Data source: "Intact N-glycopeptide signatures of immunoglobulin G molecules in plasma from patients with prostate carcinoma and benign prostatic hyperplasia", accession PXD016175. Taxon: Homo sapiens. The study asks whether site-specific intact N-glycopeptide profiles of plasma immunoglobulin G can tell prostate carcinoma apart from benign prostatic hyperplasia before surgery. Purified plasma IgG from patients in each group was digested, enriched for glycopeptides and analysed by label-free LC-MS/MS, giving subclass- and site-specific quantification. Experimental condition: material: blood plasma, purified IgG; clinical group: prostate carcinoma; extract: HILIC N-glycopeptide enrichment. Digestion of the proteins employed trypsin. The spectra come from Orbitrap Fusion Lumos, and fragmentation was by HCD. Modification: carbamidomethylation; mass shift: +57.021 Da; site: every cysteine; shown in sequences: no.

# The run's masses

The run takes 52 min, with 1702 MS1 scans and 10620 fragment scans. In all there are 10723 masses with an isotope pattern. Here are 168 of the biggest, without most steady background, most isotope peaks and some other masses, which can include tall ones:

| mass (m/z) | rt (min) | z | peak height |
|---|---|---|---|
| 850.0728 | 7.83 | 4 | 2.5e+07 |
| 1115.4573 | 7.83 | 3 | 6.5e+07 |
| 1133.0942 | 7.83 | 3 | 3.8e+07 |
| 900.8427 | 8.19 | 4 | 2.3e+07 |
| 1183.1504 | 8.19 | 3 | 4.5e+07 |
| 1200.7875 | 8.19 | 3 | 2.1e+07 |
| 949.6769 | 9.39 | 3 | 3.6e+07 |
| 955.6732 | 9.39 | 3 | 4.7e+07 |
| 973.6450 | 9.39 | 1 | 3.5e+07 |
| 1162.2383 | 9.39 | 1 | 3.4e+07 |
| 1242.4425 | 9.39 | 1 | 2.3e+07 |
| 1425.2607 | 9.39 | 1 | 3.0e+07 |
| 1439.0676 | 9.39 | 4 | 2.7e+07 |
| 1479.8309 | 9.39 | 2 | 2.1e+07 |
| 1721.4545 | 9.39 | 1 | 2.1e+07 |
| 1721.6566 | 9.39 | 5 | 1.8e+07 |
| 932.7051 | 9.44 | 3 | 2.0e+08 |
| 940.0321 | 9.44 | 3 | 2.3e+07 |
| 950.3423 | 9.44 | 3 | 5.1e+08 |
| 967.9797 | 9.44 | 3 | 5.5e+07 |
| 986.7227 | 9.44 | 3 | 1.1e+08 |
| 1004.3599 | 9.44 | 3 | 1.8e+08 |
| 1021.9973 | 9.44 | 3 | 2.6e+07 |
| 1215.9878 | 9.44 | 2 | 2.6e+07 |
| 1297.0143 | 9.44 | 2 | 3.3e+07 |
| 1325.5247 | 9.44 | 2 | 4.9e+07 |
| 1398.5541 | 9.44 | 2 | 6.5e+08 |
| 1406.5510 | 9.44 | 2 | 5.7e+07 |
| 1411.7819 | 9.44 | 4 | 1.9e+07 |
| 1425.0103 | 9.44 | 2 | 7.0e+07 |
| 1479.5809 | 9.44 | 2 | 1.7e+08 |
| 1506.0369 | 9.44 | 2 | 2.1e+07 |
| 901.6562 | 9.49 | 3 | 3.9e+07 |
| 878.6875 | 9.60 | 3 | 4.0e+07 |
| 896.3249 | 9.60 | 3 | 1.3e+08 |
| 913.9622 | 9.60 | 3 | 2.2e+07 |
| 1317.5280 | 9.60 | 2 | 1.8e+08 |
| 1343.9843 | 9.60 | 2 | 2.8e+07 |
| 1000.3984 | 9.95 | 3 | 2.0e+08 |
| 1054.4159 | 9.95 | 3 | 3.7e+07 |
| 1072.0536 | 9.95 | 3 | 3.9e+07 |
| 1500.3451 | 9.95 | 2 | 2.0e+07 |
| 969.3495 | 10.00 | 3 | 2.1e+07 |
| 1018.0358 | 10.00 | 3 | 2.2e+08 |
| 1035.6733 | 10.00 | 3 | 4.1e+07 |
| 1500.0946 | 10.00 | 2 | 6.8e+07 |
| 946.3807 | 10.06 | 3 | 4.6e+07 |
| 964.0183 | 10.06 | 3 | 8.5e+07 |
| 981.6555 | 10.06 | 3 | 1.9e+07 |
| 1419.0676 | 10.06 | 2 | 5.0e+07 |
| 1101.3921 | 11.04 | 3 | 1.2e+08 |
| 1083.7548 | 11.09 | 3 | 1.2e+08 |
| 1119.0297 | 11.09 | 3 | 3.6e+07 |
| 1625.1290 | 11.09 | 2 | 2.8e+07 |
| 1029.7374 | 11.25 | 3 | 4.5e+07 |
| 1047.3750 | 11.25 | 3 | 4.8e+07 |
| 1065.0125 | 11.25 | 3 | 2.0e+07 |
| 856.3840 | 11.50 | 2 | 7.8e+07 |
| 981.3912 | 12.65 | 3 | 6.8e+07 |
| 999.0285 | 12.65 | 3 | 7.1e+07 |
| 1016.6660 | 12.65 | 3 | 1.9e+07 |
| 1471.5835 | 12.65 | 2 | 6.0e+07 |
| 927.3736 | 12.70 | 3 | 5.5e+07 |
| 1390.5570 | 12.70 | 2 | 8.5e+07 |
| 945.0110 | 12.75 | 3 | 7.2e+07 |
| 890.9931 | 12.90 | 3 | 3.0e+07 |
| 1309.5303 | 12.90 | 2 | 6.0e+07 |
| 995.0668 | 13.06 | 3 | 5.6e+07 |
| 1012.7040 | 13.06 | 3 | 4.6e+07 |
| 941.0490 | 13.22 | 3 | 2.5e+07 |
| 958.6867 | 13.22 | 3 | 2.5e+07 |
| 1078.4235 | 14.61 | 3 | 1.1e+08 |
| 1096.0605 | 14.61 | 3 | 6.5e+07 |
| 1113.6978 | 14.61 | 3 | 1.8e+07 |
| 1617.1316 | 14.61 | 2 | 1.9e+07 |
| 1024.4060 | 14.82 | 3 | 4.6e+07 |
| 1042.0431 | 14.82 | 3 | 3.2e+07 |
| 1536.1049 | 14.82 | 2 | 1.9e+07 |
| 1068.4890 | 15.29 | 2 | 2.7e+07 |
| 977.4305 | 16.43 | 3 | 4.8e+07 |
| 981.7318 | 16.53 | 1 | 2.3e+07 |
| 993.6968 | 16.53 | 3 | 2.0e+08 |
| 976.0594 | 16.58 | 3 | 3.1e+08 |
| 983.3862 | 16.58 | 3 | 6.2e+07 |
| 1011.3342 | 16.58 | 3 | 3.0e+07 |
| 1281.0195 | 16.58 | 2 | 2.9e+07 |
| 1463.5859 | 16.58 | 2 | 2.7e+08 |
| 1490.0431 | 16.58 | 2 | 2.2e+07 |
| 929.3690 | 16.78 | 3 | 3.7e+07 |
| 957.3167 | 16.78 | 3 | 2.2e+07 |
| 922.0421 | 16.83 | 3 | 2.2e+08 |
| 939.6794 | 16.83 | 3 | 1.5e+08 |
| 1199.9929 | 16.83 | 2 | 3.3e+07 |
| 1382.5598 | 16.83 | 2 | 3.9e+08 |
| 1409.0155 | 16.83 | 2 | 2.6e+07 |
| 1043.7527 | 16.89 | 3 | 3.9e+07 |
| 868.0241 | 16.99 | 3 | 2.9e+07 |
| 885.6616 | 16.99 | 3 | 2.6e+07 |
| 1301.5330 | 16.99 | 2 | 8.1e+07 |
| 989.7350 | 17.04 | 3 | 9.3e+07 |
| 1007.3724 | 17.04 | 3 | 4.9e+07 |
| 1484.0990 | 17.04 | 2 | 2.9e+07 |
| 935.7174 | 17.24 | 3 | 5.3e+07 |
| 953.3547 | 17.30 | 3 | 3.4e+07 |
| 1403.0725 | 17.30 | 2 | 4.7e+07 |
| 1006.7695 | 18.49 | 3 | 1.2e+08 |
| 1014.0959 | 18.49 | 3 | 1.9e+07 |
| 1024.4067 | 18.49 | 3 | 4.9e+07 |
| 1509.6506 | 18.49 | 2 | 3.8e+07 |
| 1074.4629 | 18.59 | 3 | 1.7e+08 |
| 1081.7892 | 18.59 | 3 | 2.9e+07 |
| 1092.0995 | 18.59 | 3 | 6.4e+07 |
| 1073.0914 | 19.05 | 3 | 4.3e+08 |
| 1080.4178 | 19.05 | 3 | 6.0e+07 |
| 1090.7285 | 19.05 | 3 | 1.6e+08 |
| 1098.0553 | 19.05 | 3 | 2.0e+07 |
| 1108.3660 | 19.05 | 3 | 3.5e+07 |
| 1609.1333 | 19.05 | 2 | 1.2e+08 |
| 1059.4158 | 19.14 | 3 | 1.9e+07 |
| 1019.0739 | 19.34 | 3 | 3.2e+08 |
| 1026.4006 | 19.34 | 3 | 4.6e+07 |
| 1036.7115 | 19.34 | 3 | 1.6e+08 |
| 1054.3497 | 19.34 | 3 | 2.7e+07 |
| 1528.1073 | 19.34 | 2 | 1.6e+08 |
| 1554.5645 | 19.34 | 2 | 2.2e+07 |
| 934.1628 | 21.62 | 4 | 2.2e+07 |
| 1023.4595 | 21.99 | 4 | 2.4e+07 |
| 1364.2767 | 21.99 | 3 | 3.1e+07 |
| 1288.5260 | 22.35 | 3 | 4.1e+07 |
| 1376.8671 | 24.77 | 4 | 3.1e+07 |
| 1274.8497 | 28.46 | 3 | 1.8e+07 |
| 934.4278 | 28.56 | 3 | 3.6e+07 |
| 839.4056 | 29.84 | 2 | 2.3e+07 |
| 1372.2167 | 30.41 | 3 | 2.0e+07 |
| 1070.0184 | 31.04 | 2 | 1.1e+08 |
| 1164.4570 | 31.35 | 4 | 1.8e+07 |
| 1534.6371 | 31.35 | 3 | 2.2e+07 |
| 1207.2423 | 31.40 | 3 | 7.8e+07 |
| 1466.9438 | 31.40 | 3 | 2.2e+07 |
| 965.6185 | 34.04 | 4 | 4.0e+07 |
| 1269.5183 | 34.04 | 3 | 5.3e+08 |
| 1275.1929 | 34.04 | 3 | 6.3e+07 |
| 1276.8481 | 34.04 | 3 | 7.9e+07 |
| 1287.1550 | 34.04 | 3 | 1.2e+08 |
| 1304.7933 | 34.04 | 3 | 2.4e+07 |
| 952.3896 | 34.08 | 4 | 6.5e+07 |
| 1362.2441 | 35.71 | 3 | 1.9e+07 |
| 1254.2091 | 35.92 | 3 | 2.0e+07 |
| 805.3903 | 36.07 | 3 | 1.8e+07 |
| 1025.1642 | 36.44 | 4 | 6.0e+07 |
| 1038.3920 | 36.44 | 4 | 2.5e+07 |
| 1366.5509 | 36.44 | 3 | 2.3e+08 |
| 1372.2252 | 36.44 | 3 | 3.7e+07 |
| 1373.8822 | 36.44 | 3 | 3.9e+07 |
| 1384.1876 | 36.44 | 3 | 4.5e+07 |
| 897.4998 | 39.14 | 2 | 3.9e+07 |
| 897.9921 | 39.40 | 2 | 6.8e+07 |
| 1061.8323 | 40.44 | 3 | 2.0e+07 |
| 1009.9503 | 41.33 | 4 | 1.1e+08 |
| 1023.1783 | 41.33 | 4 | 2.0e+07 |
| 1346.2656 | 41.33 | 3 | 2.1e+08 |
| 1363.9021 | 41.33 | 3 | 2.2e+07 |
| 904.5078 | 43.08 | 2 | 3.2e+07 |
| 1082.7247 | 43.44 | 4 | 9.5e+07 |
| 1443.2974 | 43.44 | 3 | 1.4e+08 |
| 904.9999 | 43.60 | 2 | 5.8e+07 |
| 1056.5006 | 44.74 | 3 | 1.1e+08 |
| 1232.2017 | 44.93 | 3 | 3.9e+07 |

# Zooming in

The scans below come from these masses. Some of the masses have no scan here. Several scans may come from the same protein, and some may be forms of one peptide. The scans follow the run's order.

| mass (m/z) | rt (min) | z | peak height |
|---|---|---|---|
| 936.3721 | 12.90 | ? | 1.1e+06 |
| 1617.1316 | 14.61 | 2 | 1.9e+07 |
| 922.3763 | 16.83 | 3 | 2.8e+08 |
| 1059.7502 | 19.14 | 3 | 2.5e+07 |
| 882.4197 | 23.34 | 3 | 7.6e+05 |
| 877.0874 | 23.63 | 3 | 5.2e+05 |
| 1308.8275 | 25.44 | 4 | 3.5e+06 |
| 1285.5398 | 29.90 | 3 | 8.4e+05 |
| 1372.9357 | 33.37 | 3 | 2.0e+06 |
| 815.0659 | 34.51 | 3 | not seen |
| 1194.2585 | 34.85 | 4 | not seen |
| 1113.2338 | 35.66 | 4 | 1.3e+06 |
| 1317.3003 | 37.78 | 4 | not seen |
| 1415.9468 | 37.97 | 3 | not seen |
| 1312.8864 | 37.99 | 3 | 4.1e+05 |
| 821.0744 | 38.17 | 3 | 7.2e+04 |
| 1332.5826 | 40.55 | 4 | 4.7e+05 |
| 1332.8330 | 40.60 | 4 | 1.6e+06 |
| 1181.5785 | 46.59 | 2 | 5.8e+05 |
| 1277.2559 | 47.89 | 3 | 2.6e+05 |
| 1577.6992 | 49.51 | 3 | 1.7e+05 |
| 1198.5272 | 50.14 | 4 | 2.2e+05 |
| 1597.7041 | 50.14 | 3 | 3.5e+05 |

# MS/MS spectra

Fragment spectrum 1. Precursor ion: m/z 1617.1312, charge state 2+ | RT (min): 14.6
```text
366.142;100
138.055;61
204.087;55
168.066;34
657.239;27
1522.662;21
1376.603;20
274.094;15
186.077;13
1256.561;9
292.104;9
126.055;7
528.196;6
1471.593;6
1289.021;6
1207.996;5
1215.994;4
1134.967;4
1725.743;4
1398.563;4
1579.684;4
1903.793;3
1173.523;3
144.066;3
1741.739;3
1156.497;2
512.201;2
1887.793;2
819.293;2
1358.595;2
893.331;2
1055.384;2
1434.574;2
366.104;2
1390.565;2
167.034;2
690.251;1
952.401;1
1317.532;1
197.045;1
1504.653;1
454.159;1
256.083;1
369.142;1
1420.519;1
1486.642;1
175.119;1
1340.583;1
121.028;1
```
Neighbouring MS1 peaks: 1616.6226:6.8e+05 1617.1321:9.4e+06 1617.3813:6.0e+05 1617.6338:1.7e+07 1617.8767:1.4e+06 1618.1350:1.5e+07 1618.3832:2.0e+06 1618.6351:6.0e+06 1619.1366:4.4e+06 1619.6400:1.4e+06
Identified fragments: nothing assigned
Hits: unassigned

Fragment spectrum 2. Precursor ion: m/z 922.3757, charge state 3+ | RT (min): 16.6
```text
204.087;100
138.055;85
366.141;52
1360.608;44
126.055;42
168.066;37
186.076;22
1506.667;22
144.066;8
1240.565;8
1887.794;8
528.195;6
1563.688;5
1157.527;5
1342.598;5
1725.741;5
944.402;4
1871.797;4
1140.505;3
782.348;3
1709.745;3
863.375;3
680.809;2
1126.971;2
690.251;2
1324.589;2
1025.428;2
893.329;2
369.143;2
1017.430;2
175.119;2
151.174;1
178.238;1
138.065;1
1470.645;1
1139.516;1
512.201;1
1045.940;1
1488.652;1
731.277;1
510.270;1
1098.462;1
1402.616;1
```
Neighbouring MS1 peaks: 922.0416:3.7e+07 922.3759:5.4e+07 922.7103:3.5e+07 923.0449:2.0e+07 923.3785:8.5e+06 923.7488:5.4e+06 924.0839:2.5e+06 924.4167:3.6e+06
Identified fragments: 175.12 -> y1; 510.27 -> y4; 369.14 -> b3-H2O; 138.06 -> HexNAc fragment oxonium; 144.07 -> HexNAc fragment oxonium; 168.07 -> HexNAc-2H2O oxonium; 186.08 -> HexNAc-H2O oxonium; 204.09 -> HexNAc oxonium; 366.14 -> HexHexNAc oxonium; 512.20 -> HexHexNAcFuc oxonium; 528.20 -> Hex2HexNAc oxonium; 680.81 -> Y1++; 782.35 -> Y2++; 863.38 -> Y3++; 944.40 -> Y4++; 1025.43 -> Y5++; 1157.53 -> Y0; 1360.61 -> Y1; 1506.67 -> Y1+Fuc; 1563.69 -> Y2; 1709.75 -> Y2+Fuc; 1725.74 -> Y3; 1887.79 -> Y4
Hits: {"EEQFN(+1606.59)STFR at M+1": "90%"}
Source protein: Immunoglobulin heavy constant gamma 2 (IGHG2, P01859)

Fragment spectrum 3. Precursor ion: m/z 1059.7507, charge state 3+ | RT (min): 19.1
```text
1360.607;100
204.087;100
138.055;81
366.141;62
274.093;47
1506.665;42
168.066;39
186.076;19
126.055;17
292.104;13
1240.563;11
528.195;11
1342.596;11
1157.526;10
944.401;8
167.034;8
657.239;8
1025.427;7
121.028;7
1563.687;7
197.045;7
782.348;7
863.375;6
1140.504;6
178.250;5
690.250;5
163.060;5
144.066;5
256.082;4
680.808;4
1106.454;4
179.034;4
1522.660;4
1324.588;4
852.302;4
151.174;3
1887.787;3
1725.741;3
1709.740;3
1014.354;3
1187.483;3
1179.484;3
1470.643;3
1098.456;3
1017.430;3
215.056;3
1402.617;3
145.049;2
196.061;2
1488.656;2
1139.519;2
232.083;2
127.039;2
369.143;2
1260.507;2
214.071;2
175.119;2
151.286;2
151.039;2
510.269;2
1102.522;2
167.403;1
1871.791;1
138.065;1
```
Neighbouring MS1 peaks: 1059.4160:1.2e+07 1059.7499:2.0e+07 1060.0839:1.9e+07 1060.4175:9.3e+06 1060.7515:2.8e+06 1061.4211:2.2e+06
Identified fragments: 175.12 -> y1; 510.27 -> y4; 369.14 -> b3-H2O; 138.06 -> HexNAc fragment oxonium; 144.07 -> HexNAc fragment oxonium; 168.07 -> HexNAc-2H2O oxonium; 186.08 -> HexNAc-H2O oxonium; 204.09 -> HexNAc oxonium; 274.09 -> NeuAc-H2O oxonium; 292.10 -> NeuAc oxonium; 366.14 -> HexHexNAc oxonium; 528.20 -> Hex2HexNAc oxonium; 657.24 -> HexHexNAcNeuAc oxonium; 680.81 -> Y1++; 782.35 -> Y2++; 863.38 -> Y3++; 944.40 -> Y4++; 1025.43 -> Y5++; 1157.53 -> Y0; 1360.61 -> Y1; 1506.67 -> Y1+Fuc; 1563.69 -> Y2; 1709.74 -> Y2+Fuc; 1725.74 -> Y3; 1887.79 -> Y4
Hits: {"EEQFN(+2018.71)STFR at M+1": "90%"}
Source protein: Immunoglobulin heavy constant gamma 2 (IGHG2, P01859)

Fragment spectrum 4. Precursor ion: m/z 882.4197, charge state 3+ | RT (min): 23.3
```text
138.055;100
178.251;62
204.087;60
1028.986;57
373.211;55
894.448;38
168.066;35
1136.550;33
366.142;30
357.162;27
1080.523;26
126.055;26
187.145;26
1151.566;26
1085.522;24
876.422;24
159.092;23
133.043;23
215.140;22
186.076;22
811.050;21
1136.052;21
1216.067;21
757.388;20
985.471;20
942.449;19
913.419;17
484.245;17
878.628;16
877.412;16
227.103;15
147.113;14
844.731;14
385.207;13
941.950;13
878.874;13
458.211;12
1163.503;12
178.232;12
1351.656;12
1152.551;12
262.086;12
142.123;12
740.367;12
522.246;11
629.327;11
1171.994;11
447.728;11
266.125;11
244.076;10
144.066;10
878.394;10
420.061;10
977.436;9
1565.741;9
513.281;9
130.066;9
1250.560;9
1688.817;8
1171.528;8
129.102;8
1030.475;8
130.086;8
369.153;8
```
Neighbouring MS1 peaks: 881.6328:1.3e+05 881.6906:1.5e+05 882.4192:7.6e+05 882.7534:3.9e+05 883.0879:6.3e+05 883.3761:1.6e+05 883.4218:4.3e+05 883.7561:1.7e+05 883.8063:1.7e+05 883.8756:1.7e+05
Identified fragments: nothing assigned
Hits: none found

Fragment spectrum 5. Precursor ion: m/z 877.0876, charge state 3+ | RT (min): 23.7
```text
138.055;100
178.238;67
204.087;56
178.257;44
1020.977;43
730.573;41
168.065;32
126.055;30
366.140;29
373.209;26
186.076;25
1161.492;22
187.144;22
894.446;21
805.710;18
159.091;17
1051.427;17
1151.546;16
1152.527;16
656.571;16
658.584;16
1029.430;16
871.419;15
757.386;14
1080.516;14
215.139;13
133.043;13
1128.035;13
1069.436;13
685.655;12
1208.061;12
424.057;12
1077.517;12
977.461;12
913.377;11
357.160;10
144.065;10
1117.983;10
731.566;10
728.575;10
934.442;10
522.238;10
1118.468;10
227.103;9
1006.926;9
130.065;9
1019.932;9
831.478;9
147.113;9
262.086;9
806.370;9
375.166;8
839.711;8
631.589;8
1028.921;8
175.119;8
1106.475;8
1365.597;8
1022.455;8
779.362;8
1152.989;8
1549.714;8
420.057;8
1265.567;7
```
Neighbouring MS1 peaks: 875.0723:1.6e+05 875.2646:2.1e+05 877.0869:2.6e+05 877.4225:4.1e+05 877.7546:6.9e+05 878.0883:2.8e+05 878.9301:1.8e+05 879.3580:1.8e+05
Identified fragments: 147.11 -> y1; 373.21 -> y3; 757.39 -> y6; 894.45 -> y7; 1080.52 -> y8; 1151.55 -> y9; 977.46 -> y17++; 1020.98 -> y18++; 1077.52 -> y19++; 1128.04 -> y20++; 1208.06 -> y21++; 805.71 -> y21+++; 215.14 -> b2; 375.17 -> b3; 1365.60 -> b13; 1549.71 -> b15; 357.16 -> b3-H2O; 187.14 -> a2; 871.42 -> precursor-NH3+++; 522.24 -> internal HQQQ; 133.04 -> imm. C(cam); 159.09 -> imm. W
Hits: {"LTCTLSSGHSSYAIAWHQQQPEK": "99%"}
Source protein: Immunoglobulin lambda variable 4-69 (IGLV4-69, A0A075B6H9)

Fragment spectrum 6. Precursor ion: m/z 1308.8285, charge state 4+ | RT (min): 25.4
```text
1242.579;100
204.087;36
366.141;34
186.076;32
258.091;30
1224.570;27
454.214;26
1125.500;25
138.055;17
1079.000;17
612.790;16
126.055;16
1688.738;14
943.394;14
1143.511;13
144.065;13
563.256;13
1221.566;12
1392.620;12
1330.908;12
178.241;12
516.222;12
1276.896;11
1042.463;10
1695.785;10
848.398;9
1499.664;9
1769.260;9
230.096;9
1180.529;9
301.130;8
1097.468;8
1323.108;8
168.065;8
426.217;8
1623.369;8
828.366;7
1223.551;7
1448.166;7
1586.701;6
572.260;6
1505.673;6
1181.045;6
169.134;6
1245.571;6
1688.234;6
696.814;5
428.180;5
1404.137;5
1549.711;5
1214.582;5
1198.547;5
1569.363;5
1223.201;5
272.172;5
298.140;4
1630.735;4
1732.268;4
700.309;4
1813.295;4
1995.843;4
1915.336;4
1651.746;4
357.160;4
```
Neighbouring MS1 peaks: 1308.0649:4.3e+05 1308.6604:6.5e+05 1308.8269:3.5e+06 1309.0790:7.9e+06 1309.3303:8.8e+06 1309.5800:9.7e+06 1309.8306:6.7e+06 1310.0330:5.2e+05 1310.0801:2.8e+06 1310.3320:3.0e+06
Identified fragments: nothing assigned
Hits: no reliable match

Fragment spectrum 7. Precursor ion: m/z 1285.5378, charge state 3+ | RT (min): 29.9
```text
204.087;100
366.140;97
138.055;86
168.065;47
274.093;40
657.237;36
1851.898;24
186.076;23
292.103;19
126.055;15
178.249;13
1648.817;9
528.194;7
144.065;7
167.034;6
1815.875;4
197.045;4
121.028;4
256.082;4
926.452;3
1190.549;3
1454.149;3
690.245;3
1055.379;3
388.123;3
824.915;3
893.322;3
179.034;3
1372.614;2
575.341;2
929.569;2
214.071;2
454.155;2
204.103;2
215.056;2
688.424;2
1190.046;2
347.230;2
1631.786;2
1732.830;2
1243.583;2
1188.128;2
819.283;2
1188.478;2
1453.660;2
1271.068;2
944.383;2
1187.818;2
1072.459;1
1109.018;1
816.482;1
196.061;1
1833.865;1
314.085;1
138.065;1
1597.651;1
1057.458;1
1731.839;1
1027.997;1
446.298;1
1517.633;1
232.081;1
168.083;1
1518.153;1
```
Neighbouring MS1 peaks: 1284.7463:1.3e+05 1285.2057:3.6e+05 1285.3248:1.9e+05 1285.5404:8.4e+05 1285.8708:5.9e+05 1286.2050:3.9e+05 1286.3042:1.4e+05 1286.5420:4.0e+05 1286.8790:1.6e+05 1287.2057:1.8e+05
Identified fragments: 347.23 -> y3; 446.30 -> y4; 575.34 -> y5; 688.42 -> y6; 816.48 -> y7; 929.57 -> y8; 944.38 -> b8-NH3; 1057.46 -> b9-NH3; 138.06 -> HexNAc fragment oxonium; 144.07 -> HexNAc fragment oxonium; 168.07 -> HexNAc-2H2O oxonium; 186.08 -> HexNAc-H2O oxonium; 204.09 -> HexNAc oxonium; 274.09 -> NeuAc-H2O oxonium; 292.10 -> NeuAc oxonium; 366.14 -> HexHexNAc oxonium; 528.19 -> Hex2HexNAc oxonium; 657.24 -> HexHexNAcNeuAc oxonium; 824.92 -> Y0++; 926.45 -> Y1++; 1028.00 -> Y2++; 1109.02 -> Y3++; 1190.05 -> Y4++; 1271.07 -> Y5++; 1648.82 -> Y0; 1851.90 -> Y1; 1190.55 -> Y4++ isotope
Hits: {"N(+2204.77)TTCQDLQIEVTVK at M+1": "90%"}
Source protein: Complement C4-A (C4A, P0C0L4) (or a close relative)

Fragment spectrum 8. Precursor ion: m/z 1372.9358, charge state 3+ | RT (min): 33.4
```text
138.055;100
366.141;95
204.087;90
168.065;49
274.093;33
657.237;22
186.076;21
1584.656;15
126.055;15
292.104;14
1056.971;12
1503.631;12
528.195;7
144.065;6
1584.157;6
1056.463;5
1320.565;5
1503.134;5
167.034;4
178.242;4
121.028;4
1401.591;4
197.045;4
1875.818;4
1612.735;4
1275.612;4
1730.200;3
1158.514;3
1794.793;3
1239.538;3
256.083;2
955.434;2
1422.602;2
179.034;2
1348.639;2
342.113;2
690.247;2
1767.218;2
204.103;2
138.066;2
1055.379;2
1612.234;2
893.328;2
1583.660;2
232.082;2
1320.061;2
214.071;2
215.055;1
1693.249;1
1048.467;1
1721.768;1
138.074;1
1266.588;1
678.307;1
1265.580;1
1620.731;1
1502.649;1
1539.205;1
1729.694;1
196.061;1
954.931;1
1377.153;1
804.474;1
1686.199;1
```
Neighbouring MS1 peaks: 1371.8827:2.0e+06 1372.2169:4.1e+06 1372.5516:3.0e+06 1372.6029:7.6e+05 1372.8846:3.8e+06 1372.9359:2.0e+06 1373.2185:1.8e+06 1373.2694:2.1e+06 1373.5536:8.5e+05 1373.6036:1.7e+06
Identified fragments: nothing assigned
Hits: no confident match

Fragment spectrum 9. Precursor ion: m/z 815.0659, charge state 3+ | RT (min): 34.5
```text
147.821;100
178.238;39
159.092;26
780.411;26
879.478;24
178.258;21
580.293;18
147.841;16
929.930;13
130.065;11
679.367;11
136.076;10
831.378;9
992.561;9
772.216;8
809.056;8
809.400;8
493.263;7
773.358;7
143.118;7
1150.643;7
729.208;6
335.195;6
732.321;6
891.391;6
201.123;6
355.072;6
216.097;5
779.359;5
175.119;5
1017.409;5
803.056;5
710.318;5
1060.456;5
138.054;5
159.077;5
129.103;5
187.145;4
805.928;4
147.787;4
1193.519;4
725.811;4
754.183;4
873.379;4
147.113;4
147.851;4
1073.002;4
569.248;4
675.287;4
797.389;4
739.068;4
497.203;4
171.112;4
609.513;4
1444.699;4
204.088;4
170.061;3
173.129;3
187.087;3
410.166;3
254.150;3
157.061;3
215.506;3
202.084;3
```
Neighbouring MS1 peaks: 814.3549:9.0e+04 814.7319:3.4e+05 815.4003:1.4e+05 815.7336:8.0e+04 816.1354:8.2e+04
Identified fragments: 147.11 -> y1; 335.20 -> y3; 493.26 -> y5; 580.29 -> y6; 679.37 -> y7; 780.41 -> y8; 879.48 -> y9; 992.56 -> y10; 1150.64 -> y12; 675.29 -> b12++; 725.81 -> b13++; 129.10 -> y1-H2O; 159.09 -> y3-H2O++; 773.36 -> b14-H2O++; 809.06 -> precursor-NH3+++
Hits: {"DTAMFFAHWGQGTLVTVSSASTK at M+1": "90%"}
Source protein: Immunoglobulin gamma-1 heavy chain (P0DOX5)

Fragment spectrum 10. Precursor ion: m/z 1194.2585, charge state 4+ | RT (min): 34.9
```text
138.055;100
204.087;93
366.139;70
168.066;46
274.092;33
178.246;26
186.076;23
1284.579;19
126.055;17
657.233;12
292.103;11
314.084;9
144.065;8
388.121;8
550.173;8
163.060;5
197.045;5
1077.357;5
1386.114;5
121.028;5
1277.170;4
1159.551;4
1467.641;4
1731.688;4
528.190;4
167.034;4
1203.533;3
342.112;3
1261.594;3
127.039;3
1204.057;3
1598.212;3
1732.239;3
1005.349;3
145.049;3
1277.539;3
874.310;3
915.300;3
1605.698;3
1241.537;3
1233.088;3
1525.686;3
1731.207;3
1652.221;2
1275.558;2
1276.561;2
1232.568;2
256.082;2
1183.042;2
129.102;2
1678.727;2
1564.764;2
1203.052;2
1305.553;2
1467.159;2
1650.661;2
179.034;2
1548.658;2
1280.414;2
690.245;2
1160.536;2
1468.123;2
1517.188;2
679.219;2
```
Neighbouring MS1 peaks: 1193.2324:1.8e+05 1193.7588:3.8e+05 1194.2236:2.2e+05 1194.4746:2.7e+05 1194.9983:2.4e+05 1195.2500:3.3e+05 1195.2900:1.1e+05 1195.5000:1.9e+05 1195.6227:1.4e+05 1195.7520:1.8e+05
Identified fragments: nothing assigned
Hits: unassigned

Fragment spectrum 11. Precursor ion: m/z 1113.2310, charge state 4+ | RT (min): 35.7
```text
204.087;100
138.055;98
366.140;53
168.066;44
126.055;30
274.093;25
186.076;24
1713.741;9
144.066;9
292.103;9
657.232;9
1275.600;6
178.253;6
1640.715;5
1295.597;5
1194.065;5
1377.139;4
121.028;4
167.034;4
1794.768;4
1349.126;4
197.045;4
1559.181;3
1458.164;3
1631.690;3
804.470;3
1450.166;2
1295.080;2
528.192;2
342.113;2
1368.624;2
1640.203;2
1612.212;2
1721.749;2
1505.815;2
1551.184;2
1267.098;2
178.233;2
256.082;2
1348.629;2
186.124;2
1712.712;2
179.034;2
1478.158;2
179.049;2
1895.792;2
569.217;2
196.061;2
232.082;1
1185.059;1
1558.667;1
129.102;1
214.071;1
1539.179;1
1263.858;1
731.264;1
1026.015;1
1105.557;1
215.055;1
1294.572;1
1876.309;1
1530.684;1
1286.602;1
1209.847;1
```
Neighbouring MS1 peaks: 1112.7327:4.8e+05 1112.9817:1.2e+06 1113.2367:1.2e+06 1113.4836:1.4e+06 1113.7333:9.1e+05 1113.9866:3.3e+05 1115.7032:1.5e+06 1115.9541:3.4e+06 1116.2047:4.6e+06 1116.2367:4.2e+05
Identified fragments: nothing assigned
Hits: unidentified

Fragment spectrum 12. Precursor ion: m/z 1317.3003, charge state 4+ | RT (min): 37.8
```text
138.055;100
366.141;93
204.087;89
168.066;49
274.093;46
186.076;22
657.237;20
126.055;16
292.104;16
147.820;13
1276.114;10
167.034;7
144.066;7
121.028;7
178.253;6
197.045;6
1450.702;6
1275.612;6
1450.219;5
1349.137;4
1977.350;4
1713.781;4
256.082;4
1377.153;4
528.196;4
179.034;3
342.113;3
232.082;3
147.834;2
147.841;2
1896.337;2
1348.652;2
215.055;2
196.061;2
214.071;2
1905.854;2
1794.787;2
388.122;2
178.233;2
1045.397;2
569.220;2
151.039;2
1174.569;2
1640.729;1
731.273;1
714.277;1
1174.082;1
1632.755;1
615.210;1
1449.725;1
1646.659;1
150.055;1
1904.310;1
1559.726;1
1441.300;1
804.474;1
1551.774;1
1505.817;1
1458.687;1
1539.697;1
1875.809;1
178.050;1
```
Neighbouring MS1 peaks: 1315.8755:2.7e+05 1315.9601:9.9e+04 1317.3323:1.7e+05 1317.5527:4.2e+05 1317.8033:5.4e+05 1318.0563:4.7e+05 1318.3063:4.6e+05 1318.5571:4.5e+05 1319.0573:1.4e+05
Identified fragments: 342.11 -> y2; 615.21 -> y5; 714.28 -> y6; 1045.40 -> y9; 804.47 -> b8; 138.06 -> HexNAc fragment oxonium; 144.07 -> HexNAc fragment oxonium; 168.07 -> HexNAc-2H2O oxonium; 186.08 -> HexNAc-H2O oxonium; 204.09 -> HexNAc oxonium; 274.09 -> NeuAc-H2O oxonium; 292.10 -> NeuAc oxonium; 366.14 -> HexHexNAc oxonium; 528.20 -> Hex2HexNAc oxonium; 657.24 -> HexHexNAcNeuAc oxonium; 1174.08 -> Y0++; 1275.61 -> Y1++; 1348.65 -> Y1+Fuc++; 1377.15 -> Y2++; 1276.11 -> Y1++ isotope
Hits: {"LAGKPTHVN(+2919.04)VSVVMAEVDGTCY": "90%"}
Source protein: Isoform 1 of Immunoglobulin heavy constant alpha 1 (IGHA1, P01876-1)

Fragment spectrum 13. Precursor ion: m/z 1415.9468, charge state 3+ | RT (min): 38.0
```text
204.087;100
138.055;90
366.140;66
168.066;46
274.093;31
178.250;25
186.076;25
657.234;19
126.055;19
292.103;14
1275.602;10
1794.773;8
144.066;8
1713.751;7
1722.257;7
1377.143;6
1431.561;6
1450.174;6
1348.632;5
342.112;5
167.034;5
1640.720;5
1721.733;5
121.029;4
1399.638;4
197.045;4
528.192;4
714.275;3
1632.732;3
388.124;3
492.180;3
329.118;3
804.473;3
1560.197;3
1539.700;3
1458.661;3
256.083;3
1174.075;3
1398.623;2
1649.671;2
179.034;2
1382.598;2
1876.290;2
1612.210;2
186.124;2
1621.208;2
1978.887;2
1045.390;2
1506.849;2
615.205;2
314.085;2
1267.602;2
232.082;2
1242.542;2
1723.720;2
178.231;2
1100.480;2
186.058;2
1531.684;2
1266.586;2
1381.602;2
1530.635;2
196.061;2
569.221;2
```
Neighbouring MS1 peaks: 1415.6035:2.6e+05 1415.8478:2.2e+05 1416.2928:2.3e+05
Identified fragments: 342.11 -> y2; 615.21 -> y5; 714.28 -> y6; 1045.39 -> y9; 804.47 -> b8; 138.06 -> HexNAc fragment oxonium; 144.07 -> HexNAc fragment oxonium; 168.07 -> HexNAc-2H2O oxonium; 186.08 -> HexNAc-H2O oxonium; 204.09 -> HexNAc oxonium; 274.09 -> NeuAc-H2O oxonium; 292.10 -> NeuAc oxonium; 366.14 -> HexHexNAc oxonium; 528.19 -> Hex2HexNAc oxonium; 657.23 -> HexHexNAcNeuAc oxonium; 1174.08 -> Y0++; 1275.60 -> Y1++; 1348.63 -> Y1+Fuc++; 1377.14 -> Y2++; 1450.17 -> Y2+Fuc++; 186.12 -> internal GK
Hits: {"LAGKPTHVN(+1897.68)VSVVMAEVDGTCY at M+1": "90%"}
Source protein: Isoform 1 of Immunoglobulin heavy constant alpha 1 (IGHA1, P01876-1)

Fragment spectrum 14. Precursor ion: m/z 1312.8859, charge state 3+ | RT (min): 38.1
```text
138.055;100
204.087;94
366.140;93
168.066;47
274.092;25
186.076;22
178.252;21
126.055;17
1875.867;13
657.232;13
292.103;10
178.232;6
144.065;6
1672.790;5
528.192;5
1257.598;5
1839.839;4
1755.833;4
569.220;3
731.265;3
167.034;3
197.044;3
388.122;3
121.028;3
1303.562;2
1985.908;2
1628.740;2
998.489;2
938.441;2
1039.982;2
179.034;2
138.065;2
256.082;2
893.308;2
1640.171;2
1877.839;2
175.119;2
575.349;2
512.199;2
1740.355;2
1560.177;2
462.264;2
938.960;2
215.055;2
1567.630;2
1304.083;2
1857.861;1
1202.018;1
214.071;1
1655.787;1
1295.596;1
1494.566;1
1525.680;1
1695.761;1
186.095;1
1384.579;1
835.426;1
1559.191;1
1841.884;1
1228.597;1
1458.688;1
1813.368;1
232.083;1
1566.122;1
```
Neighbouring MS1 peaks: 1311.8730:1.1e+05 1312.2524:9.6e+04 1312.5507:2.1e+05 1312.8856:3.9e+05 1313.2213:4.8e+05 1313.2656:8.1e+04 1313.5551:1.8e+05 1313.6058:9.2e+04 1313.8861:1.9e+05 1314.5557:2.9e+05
Identified fragments: 175.12 -> y1; 462.26 -> y4; 575.35 -> y5; 835.43 -> y7; 998.49 -> y8; 1257.60 -> y11; 138.06 -> HexNAc fragment oxonium; 144.07 -> HexNAc fragment oxonium; 168.07 -> HexNAc-2H2O oxonium; 186.08 -> HexNAc-H2O oxonium; 204.09 -> HexNAc oxonium; 274.09 -> NeuAc-H2O oxonium; 292.10 -> NeuAc oxonium; 366.14 -> HexHexNAc oxonium; 512.20 -> HexHexNAcFuc oxonium; 528.19 -> Hex2HexNAc oxonium; 657.23 -> HexHexNAcNeuAc oxonium; 938.44 -> Y1++; 1039.98 -> Y2++; 1672.79 -> Y0; 1875.87 -> Y1
Hits: {"N(+2262.81)TSISTAYMELSSLR at M+1": "90%"}
Source protein: Immunoglobulin heavy variable 1-8 (IGHV1-8, P0DP01)

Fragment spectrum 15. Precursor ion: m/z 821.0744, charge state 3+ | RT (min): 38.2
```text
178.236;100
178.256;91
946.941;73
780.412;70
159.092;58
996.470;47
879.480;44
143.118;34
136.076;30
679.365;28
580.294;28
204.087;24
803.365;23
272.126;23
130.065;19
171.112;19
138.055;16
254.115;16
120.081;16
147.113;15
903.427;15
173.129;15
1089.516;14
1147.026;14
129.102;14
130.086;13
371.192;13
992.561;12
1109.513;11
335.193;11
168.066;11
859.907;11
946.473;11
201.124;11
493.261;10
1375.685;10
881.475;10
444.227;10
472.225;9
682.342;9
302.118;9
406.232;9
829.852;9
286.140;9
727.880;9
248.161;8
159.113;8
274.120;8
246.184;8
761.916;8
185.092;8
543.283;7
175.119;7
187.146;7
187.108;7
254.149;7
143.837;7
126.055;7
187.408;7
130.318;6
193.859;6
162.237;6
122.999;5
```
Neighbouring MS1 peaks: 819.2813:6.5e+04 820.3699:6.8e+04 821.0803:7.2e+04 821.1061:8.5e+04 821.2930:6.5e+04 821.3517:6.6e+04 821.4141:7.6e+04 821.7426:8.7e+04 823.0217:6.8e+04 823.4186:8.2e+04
Identified fragments: 147.11 -> y1; 248.16 -> y2; 335.19 -> y3; 406.23 -> y4; 493.26 -> y5; 580.29 -> y6; 679.37 -> y7; 780.41 -> y8; 879.48 -> y9; 992.56 -> y10; 129.10 -> y1-H2O; 130.09 -> y1-NH3; 120.08 -> imm. F
Hits: {"DTAM(+15.99)FFAHWGQGTLVTVSSASTK at M+3": "75%", "DTAMFFAHW(+15.99)GQGTLVTVSSASTK at M+3": "10%"}
Too few site-determining ions to place the modification firmly.
Source protein: Immunoglobulin gamma-1 heavy chain (P0DOX5)

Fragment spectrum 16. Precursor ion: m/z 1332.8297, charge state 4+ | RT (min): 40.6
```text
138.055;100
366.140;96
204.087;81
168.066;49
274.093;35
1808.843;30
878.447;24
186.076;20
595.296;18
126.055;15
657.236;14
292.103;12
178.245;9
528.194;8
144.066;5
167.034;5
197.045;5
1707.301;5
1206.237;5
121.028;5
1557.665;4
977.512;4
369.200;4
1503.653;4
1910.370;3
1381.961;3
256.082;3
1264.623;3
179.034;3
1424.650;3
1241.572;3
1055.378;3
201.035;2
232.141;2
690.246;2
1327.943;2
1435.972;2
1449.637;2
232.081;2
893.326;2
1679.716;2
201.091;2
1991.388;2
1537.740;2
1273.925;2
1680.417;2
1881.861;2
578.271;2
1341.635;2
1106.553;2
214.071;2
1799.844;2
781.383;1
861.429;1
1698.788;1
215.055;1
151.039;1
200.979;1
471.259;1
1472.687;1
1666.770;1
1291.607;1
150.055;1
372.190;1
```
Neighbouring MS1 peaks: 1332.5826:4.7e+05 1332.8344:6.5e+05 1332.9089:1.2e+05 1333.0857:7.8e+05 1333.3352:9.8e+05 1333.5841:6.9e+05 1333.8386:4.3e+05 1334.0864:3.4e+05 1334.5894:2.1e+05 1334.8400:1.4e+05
Identified fragments: 232.14 -> y2; 369.20 -> y3; 595.30 -> y5; 781.38 -> y7; 878.45 -> y8; 977.51 -> y9; 1106.55 -> y10; 1264.62 -> y12; 1424.65 -> y13; 1537.74 -> y14; 1666.77 -> y15; 1881.86 -> y17; 1241.57 -> y23++; 1341.64 -> y25++; 372.19 -> b4; 471.26 -> b5; 578.27 -> y5-NH3; 861.43 -> y8-NH3; 138.06 -> HexNAc fragment oxonium; 144.07 -> HexNAc fragment oxonium; 168.07 -> HexNAc-2H2O oxonium; 186.08 -> HexNAc-H2O oxonium; 204.09 -> HexNAc oxonium; 366.14 -> HexHexNAc oxonium; 528.19 -> Hex2HexNAc oxonium; 1206.24 -> Y1+++; 1273.93 -> Y2+++; 1327.94 -> Y3+++; 1381.96 -> Y4+++; 1435.97 -> Y5+++; 1707.30 -> Y0++; 1808.84 -> Y1++; 1910.37 -> Y2++; 1991.39 -> Y3++
Hits: {"SLGNVNFTVSAEALESQELCGTEVPSVPEHGR carrying about 1915 Da of N-glycan of unsettled composition": "90%"}
Source protein: Alpha-2-macroglobulin (A2M, P01023)

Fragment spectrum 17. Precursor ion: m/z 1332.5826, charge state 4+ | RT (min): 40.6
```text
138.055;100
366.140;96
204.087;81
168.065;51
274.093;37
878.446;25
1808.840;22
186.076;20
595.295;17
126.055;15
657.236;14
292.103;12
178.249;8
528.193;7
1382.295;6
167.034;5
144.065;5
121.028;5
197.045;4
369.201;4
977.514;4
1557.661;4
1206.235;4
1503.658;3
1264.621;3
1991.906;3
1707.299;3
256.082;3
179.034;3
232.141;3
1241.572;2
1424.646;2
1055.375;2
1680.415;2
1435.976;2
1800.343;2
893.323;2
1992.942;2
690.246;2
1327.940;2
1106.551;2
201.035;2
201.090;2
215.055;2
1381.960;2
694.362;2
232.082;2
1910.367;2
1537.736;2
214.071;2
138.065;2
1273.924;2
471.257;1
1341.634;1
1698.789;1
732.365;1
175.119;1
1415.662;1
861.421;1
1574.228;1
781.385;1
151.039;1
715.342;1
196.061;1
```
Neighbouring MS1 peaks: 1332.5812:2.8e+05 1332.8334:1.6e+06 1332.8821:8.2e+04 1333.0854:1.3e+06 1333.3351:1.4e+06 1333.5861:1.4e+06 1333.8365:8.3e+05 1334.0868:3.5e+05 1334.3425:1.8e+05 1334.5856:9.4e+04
Identified fragments: 175.12 -> y1; 232.14 -> y2; 369.20 -> y3; 595.30 -> y5; 694.36 -> y6; 781.39 -> y7; 878.45 -> y8; 977.51 -> y9; 1106.55 -> y10; 1264.62 -> y12; 1424.65 -> y13; 1537.74 -> y14; 1241.57 -> y23++; 1341.63 -> y25++; 471.26 -> b5; 732.37 -> b7; 861.42 -> y8-NH3; 1992.94 -> y18-H2O; 715.34 -> b7-NH3; 138.06 -> HexNAc fragment oxonium; 144.07 -> HexNAc fragment oxonium; 168.07 -> HexNAc-2H2O oxonium; 186.08 -> HexNAc-H2O oxonium; 204.09 -> HexNAc oxonium; 274.09 -> NeuAc-H2O oxonium; 292.10 -> NeuAc oxonium; 366.14 -> HexHexNAc oxonium; 528.19 -> Hex2HexNAc oxonium; 657.24 -> HexHexNAcNeuAc oxonium; 1206.24 -> Y1+++; 1273.92 -> Y2+++; 1327.94 -> Y3+++; 1381.96 -> Y4+++; 1435.98 -> Y5+++; 1707.30 -> Y0++; 1808.84 -> Y1++; 1910.37 -> Y2++; 1382.30 -> Y4+++ isotope
Hits: {"SLGNVNFTVSAEALESQELCGTEVPSVPEHGR plus an N-glycan near 1914 Da; its composition is open": "90%"}
Source protein: Alpha-2-macroglobulin (A2M, P01023)

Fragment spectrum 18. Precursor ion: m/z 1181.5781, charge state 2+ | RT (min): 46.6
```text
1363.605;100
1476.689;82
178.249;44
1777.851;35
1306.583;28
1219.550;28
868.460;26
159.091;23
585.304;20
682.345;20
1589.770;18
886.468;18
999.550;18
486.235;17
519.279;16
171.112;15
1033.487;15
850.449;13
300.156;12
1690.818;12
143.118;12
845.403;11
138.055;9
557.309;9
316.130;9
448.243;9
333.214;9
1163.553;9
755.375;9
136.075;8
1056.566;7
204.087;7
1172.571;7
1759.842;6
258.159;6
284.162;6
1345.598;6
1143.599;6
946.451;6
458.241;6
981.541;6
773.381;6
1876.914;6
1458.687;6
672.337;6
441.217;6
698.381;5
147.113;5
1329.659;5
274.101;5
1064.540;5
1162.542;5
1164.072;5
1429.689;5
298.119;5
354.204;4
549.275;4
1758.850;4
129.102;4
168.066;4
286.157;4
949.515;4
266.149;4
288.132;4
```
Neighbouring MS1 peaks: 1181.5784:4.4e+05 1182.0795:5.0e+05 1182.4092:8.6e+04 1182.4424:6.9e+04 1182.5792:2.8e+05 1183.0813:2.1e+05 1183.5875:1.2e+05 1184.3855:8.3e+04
Identified fragments: nothing assigned
Hits: none found

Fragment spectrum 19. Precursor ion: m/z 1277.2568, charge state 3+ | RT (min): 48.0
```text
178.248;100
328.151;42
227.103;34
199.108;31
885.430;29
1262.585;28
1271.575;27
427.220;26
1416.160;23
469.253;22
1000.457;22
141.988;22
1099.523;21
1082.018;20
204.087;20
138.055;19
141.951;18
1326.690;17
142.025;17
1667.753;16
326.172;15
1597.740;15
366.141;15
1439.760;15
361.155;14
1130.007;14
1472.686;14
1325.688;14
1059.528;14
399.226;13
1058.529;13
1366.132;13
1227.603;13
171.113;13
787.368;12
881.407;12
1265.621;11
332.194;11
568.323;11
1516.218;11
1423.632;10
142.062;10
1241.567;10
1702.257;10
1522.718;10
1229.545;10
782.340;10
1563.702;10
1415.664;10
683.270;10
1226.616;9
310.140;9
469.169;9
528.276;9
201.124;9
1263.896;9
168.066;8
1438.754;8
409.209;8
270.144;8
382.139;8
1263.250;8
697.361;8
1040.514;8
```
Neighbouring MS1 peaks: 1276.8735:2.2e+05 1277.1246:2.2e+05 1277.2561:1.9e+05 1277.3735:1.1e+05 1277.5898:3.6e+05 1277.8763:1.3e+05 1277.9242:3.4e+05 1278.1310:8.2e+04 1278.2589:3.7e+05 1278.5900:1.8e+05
Identified fragments: nothing assigned
Hits: no confident match

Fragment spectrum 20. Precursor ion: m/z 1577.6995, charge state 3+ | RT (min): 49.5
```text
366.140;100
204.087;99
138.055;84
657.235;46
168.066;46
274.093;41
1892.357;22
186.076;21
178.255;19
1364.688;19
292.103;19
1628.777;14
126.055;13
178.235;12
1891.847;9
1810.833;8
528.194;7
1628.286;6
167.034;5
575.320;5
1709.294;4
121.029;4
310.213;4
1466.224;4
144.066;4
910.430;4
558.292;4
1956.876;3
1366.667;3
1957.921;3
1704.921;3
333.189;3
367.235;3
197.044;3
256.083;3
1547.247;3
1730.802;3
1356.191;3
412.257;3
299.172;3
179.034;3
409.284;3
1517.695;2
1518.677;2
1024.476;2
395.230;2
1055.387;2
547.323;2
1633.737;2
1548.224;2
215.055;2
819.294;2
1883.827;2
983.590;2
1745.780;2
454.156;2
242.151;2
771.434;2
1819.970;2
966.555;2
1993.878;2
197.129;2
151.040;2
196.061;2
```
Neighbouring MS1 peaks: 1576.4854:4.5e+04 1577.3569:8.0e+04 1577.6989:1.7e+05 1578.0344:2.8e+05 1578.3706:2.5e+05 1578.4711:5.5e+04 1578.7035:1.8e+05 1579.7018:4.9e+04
Identified fragments: 333.19 -> y3; 242.15 -> b2; 299.17 -> b3; 412.26 -> b4; 575.32 -> b5; 983.59 -> b9; 1704.92 -> b16; 395.23 -> b4-NH3; 558.29 -> b5-NH3; 547.32 -> a5; 138.06 -> HexNAc fragment oxonium; 144.07 -> HexNAc fragment oxonium; 168.07 -> HexNAc-2H2O oxonium; 186.08 -> HexNAc-H2O oxonium; 204.09 -> HexNAc oxonium; 274.09 -> NeuAc-H2O oxonium; 292.10 -> NeuAc oxonium; 366.14 -> HexHexNAc oxonium; 528.19 -> Hex2HexNAc oxonium; 657.24 -> HexHexNAcNeuAc oxonium; 1364.69 -> Y1++; 1628.29 -> Y4++; 197.13 -> internal PV; 310.21 -> internal PVL; 409.28 -> internal PVLV; 1628.78 -> Y4++ isotope
Hits: {"QIGLYPVLVIDSSGYVNPN(+2204.77)YTGR at M+1": "90%"}
Source protein: Polymeric immunoglobulin receptor (PIGR, P01833)

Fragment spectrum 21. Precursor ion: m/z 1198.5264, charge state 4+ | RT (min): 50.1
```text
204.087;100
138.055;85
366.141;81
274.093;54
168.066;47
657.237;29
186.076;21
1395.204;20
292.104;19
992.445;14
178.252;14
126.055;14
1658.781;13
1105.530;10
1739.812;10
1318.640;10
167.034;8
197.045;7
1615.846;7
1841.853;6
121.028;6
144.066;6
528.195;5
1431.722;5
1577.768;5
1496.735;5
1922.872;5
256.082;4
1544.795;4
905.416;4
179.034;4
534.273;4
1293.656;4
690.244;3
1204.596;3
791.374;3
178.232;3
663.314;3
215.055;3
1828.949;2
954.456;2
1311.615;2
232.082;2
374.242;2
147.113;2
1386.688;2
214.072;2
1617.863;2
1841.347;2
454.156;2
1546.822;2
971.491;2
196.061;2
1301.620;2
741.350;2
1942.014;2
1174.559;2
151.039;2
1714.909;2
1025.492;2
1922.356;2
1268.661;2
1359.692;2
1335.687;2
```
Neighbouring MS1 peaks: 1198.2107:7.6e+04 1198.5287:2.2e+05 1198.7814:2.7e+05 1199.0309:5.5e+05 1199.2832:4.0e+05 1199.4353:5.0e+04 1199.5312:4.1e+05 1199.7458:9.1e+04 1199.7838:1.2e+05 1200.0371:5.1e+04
Identified fragments: 147.11 -> y1; 374.24 -> y3; 534.27 -> y4; 663.31 -> y5; 791.37 -> y6; 905.42 -> y7; 992.45 -> y8; 1105.53 -> y9; 1204.60 -> y10; 1318.64 -> y11; 1431.72 -> y12; 1544.80 -> y13; 1615.85 -> y14; 1714.91 -> y15; 1828.95 -> y16; 1942.01 -> y17; 971.49 -> b10; 1301.62 -> y11-NH3; 741.35 -> b8-NH3; 954.46 -> b10-NH3; 1025.49 -> b11-NH3; 138.06 -> HexNAc fragment oxonium; 144.07 -> HexNAc fragment oxonium; 168.07 -> HexNAc-2H2O oxonium; 186.08 -> HexNAc-H2O oxonium; 204.09 -> HexNAc oxonium; 274.09 -> NeuAc-H2O oxonium; 292.10 -> NeuAc oxonium; 366.14 -> HexHexNAc oxonium; 528.20 -> Hex2HexNAc oxonium; 657.24 -> HexHexNAcNeuAc oxonium; 1293.66 -> Y0++; 1395.20 -> Y1++; 1496.74 -> Y2++; 1577.77 -> Y3++; 1658.78 -> Y4++; 1739.81 -> Y5++
Hits: {"GTGN(+2204.77)DTVLNVALLNVISNQECNIK": "90%"}
Source protein: Hepatocyte growth factor-like protein (MST1, P26927) (or a close relative)

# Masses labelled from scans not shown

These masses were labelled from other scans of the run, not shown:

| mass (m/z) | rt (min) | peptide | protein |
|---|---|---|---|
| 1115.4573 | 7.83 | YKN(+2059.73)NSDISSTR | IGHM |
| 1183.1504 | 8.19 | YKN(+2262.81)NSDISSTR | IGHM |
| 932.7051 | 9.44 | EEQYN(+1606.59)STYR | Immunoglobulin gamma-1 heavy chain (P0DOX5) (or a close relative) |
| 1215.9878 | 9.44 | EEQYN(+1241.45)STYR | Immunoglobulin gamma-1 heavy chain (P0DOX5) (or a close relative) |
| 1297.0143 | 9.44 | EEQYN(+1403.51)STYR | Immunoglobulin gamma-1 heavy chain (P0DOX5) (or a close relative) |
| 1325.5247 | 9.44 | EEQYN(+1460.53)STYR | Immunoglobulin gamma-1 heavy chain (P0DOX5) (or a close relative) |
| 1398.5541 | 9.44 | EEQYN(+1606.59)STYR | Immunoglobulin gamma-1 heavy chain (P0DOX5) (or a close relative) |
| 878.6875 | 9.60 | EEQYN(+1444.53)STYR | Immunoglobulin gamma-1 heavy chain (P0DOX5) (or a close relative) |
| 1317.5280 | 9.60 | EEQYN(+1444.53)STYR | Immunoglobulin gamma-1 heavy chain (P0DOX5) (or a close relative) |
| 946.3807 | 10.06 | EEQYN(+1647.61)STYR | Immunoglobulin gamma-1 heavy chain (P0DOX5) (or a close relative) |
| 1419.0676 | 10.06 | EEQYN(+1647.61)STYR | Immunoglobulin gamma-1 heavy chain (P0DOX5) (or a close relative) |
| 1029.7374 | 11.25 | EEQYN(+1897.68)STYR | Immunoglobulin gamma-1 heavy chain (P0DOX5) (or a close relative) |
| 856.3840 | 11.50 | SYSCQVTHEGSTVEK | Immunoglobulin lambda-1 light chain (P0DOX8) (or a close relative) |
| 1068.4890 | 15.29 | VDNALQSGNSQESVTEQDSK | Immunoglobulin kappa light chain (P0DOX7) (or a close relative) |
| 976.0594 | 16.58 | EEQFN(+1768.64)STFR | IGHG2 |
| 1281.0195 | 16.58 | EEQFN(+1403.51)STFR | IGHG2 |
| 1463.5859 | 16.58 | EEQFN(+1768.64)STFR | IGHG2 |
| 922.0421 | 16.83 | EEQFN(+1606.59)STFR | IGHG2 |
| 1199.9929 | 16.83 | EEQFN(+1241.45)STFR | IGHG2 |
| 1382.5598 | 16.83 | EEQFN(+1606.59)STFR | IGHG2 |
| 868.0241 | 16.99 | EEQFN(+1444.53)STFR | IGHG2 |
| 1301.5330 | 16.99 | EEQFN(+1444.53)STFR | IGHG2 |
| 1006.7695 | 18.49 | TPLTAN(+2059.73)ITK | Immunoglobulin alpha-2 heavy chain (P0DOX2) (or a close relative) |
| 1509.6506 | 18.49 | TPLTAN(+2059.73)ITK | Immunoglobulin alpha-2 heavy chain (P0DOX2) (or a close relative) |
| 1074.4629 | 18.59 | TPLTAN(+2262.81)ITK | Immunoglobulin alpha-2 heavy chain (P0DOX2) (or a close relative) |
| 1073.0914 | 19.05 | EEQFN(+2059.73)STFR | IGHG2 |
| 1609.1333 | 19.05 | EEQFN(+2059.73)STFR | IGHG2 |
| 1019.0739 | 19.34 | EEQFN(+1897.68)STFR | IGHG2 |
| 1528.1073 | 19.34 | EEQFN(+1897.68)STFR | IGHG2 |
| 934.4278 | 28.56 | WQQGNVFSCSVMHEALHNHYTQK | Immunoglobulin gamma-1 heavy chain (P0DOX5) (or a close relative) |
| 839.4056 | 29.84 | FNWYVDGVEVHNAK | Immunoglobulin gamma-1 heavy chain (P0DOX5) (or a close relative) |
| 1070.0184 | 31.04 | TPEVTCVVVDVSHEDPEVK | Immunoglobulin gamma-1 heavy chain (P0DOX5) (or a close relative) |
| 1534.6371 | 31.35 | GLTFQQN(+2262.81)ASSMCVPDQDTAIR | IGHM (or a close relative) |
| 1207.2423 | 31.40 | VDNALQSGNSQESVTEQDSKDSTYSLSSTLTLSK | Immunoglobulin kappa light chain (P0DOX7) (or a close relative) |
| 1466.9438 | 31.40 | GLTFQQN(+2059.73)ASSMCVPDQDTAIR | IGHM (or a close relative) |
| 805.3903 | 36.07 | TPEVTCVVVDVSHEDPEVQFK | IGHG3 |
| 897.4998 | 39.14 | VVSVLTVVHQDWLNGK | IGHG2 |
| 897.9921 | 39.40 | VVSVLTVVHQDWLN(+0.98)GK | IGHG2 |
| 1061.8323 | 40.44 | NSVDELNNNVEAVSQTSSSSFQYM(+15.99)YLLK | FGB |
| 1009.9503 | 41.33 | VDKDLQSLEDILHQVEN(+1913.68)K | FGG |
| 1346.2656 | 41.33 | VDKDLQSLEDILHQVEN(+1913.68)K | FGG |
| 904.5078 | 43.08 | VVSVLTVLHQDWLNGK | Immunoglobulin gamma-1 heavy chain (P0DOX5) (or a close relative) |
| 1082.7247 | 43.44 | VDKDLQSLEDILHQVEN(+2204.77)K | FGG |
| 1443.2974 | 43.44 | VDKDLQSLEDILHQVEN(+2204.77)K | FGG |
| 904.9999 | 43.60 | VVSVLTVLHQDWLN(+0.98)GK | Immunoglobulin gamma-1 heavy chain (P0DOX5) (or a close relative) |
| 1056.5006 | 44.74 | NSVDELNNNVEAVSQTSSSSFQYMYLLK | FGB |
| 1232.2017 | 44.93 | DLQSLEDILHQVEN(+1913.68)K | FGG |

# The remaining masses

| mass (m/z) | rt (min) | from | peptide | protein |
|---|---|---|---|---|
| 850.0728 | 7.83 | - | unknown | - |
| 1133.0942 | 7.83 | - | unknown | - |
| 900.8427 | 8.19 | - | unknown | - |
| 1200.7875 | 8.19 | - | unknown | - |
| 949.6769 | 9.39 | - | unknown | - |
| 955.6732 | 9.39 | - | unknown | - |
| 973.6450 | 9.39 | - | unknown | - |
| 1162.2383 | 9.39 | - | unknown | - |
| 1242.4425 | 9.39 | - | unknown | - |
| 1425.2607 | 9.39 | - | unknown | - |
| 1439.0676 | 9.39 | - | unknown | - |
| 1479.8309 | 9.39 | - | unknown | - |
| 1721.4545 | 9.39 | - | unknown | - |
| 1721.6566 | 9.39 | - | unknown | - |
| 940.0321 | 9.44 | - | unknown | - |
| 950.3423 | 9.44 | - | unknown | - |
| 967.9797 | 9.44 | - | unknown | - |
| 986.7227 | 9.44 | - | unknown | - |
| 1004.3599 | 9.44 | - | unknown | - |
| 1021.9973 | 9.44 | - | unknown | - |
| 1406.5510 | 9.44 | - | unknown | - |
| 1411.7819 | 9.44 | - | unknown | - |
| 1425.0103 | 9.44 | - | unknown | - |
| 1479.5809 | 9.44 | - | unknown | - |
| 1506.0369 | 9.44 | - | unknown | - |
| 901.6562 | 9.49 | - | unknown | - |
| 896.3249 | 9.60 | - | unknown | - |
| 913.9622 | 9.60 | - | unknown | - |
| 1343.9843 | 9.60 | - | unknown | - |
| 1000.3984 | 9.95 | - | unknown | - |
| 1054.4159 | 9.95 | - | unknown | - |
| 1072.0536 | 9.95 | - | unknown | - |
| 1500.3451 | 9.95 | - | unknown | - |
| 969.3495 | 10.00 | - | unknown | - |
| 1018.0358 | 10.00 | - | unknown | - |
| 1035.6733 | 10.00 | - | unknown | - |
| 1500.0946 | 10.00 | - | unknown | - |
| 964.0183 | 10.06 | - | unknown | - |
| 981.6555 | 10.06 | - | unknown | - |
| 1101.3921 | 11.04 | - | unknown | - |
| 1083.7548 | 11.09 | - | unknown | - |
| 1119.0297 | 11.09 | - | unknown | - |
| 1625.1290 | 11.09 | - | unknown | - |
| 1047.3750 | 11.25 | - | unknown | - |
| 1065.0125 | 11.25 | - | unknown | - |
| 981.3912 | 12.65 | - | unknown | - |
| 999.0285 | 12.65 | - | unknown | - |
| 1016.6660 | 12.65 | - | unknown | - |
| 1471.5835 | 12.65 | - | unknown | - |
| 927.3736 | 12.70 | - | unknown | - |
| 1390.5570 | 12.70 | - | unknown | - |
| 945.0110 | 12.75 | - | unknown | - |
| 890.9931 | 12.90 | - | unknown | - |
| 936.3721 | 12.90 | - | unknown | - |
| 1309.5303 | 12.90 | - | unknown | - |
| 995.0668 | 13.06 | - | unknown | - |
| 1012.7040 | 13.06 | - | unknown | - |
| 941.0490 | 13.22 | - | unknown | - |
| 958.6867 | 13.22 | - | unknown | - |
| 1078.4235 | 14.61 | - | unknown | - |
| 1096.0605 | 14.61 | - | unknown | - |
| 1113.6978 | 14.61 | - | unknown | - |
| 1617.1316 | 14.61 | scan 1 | unknown | - |
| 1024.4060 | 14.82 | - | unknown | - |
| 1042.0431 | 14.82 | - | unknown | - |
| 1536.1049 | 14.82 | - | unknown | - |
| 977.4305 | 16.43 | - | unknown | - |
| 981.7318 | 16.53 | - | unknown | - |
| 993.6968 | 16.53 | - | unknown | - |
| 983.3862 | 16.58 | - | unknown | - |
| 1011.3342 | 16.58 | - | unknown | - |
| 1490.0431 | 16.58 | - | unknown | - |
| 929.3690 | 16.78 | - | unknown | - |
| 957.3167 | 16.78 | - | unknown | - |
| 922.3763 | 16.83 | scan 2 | EEQFN(+1606.59)STFR at M+1 | IGHG2 |
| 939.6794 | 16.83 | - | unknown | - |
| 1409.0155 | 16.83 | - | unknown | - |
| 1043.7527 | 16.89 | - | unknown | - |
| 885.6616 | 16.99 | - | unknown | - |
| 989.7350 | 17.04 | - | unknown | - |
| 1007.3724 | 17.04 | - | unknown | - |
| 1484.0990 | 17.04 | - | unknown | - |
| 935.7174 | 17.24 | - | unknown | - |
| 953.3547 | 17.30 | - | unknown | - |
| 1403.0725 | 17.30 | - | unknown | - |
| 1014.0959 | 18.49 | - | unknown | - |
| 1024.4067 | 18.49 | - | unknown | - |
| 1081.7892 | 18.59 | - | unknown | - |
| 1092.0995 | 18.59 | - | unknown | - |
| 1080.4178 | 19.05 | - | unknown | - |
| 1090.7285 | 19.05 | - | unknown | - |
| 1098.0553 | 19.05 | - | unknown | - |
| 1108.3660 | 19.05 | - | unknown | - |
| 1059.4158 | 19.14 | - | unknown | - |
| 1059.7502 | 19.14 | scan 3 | EEQFN(+2018.71)STFR at M+1 | IGHG2 |
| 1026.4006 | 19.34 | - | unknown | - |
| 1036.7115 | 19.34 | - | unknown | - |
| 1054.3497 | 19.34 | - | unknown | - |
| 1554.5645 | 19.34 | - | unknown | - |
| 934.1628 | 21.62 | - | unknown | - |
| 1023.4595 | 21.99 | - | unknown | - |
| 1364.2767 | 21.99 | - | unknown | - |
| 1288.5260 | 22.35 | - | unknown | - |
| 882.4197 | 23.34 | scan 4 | unknown | - |
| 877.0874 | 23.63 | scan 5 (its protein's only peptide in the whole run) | LTCTLSSGHSSYAIAWHQQQPEK | IGLV4-69 (rests on one peptide) |
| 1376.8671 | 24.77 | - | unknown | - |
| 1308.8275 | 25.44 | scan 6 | unknown | - |
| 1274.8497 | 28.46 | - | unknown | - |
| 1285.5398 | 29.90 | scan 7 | N(+2204.77)TTCQDLQIEVTVK at M+1 | C4A (or a close relative) |
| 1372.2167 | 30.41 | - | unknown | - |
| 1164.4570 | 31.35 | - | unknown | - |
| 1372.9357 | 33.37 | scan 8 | unknown | - |
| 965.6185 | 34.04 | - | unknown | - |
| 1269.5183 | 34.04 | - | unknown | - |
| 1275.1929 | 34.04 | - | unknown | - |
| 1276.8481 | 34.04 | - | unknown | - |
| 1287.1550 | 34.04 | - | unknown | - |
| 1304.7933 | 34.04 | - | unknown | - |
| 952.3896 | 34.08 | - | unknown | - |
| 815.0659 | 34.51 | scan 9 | DTAMFFAHWGQGTLVTVSSASTK at M+1 | Immunoglobulin gamma-1 heavy chain (P0DOX5) |
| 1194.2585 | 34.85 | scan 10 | unknown | - |
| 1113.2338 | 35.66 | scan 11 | unknown | - |
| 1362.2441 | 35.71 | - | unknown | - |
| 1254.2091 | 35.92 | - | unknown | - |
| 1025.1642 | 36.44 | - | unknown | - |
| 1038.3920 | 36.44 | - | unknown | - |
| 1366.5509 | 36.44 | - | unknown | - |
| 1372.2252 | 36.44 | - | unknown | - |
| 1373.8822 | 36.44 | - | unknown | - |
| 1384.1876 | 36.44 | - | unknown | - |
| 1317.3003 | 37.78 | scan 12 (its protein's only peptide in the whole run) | LAGKPTHVN(+2919.04)VSVVMAEVDGTCY | IGHA1 (rests on one peptide) |
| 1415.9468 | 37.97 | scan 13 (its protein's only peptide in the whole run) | LAGKPTHVN(+1897.68)VSVVMAEVDGTCY at M+1 | IGHA1 (rests on one peptide) |
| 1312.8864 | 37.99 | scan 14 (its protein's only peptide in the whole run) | N(+2262.81)TSISTAYMELSSLR at M+1 | IGHV1-8 (rests on one peptide) |
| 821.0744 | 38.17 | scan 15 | DTAM(+15.99)FFAHWGQGTLVTVSSASTK at M+3 (site uncertain) | Immunoglobulin gamma-1 heavy chain (P0DOX5) |
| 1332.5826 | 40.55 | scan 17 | SLGNVNFTVSAEALESQELCGTEVPSVPEHGR with an N-glycan of about 1914 Da, composition not settled | A2M |
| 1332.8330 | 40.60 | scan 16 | SLGNVNFTVSAEALESQELCGTEVPSVPEHGR with an N-glycan of about 1915 Da, composition not settled | A2M |
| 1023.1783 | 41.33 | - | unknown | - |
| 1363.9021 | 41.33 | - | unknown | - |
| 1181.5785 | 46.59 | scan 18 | unknown | - |
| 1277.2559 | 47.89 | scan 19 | unknown | - |
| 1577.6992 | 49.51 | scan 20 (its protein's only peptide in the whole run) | QIGLYPVLVIDSSGYVNPN(+2204.77)YTGR at M+1 | PIGR (rests on one peptide) |
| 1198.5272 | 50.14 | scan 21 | GTGN(+2204.77)DTVLNVALLNVISNQECNIK | MST1 (or a close relative) |
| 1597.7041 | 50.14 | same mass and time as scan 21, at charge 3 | GTGN(+2204.77)DTVLNVALLNVISNQECNIK | MST1 (or a close relative) |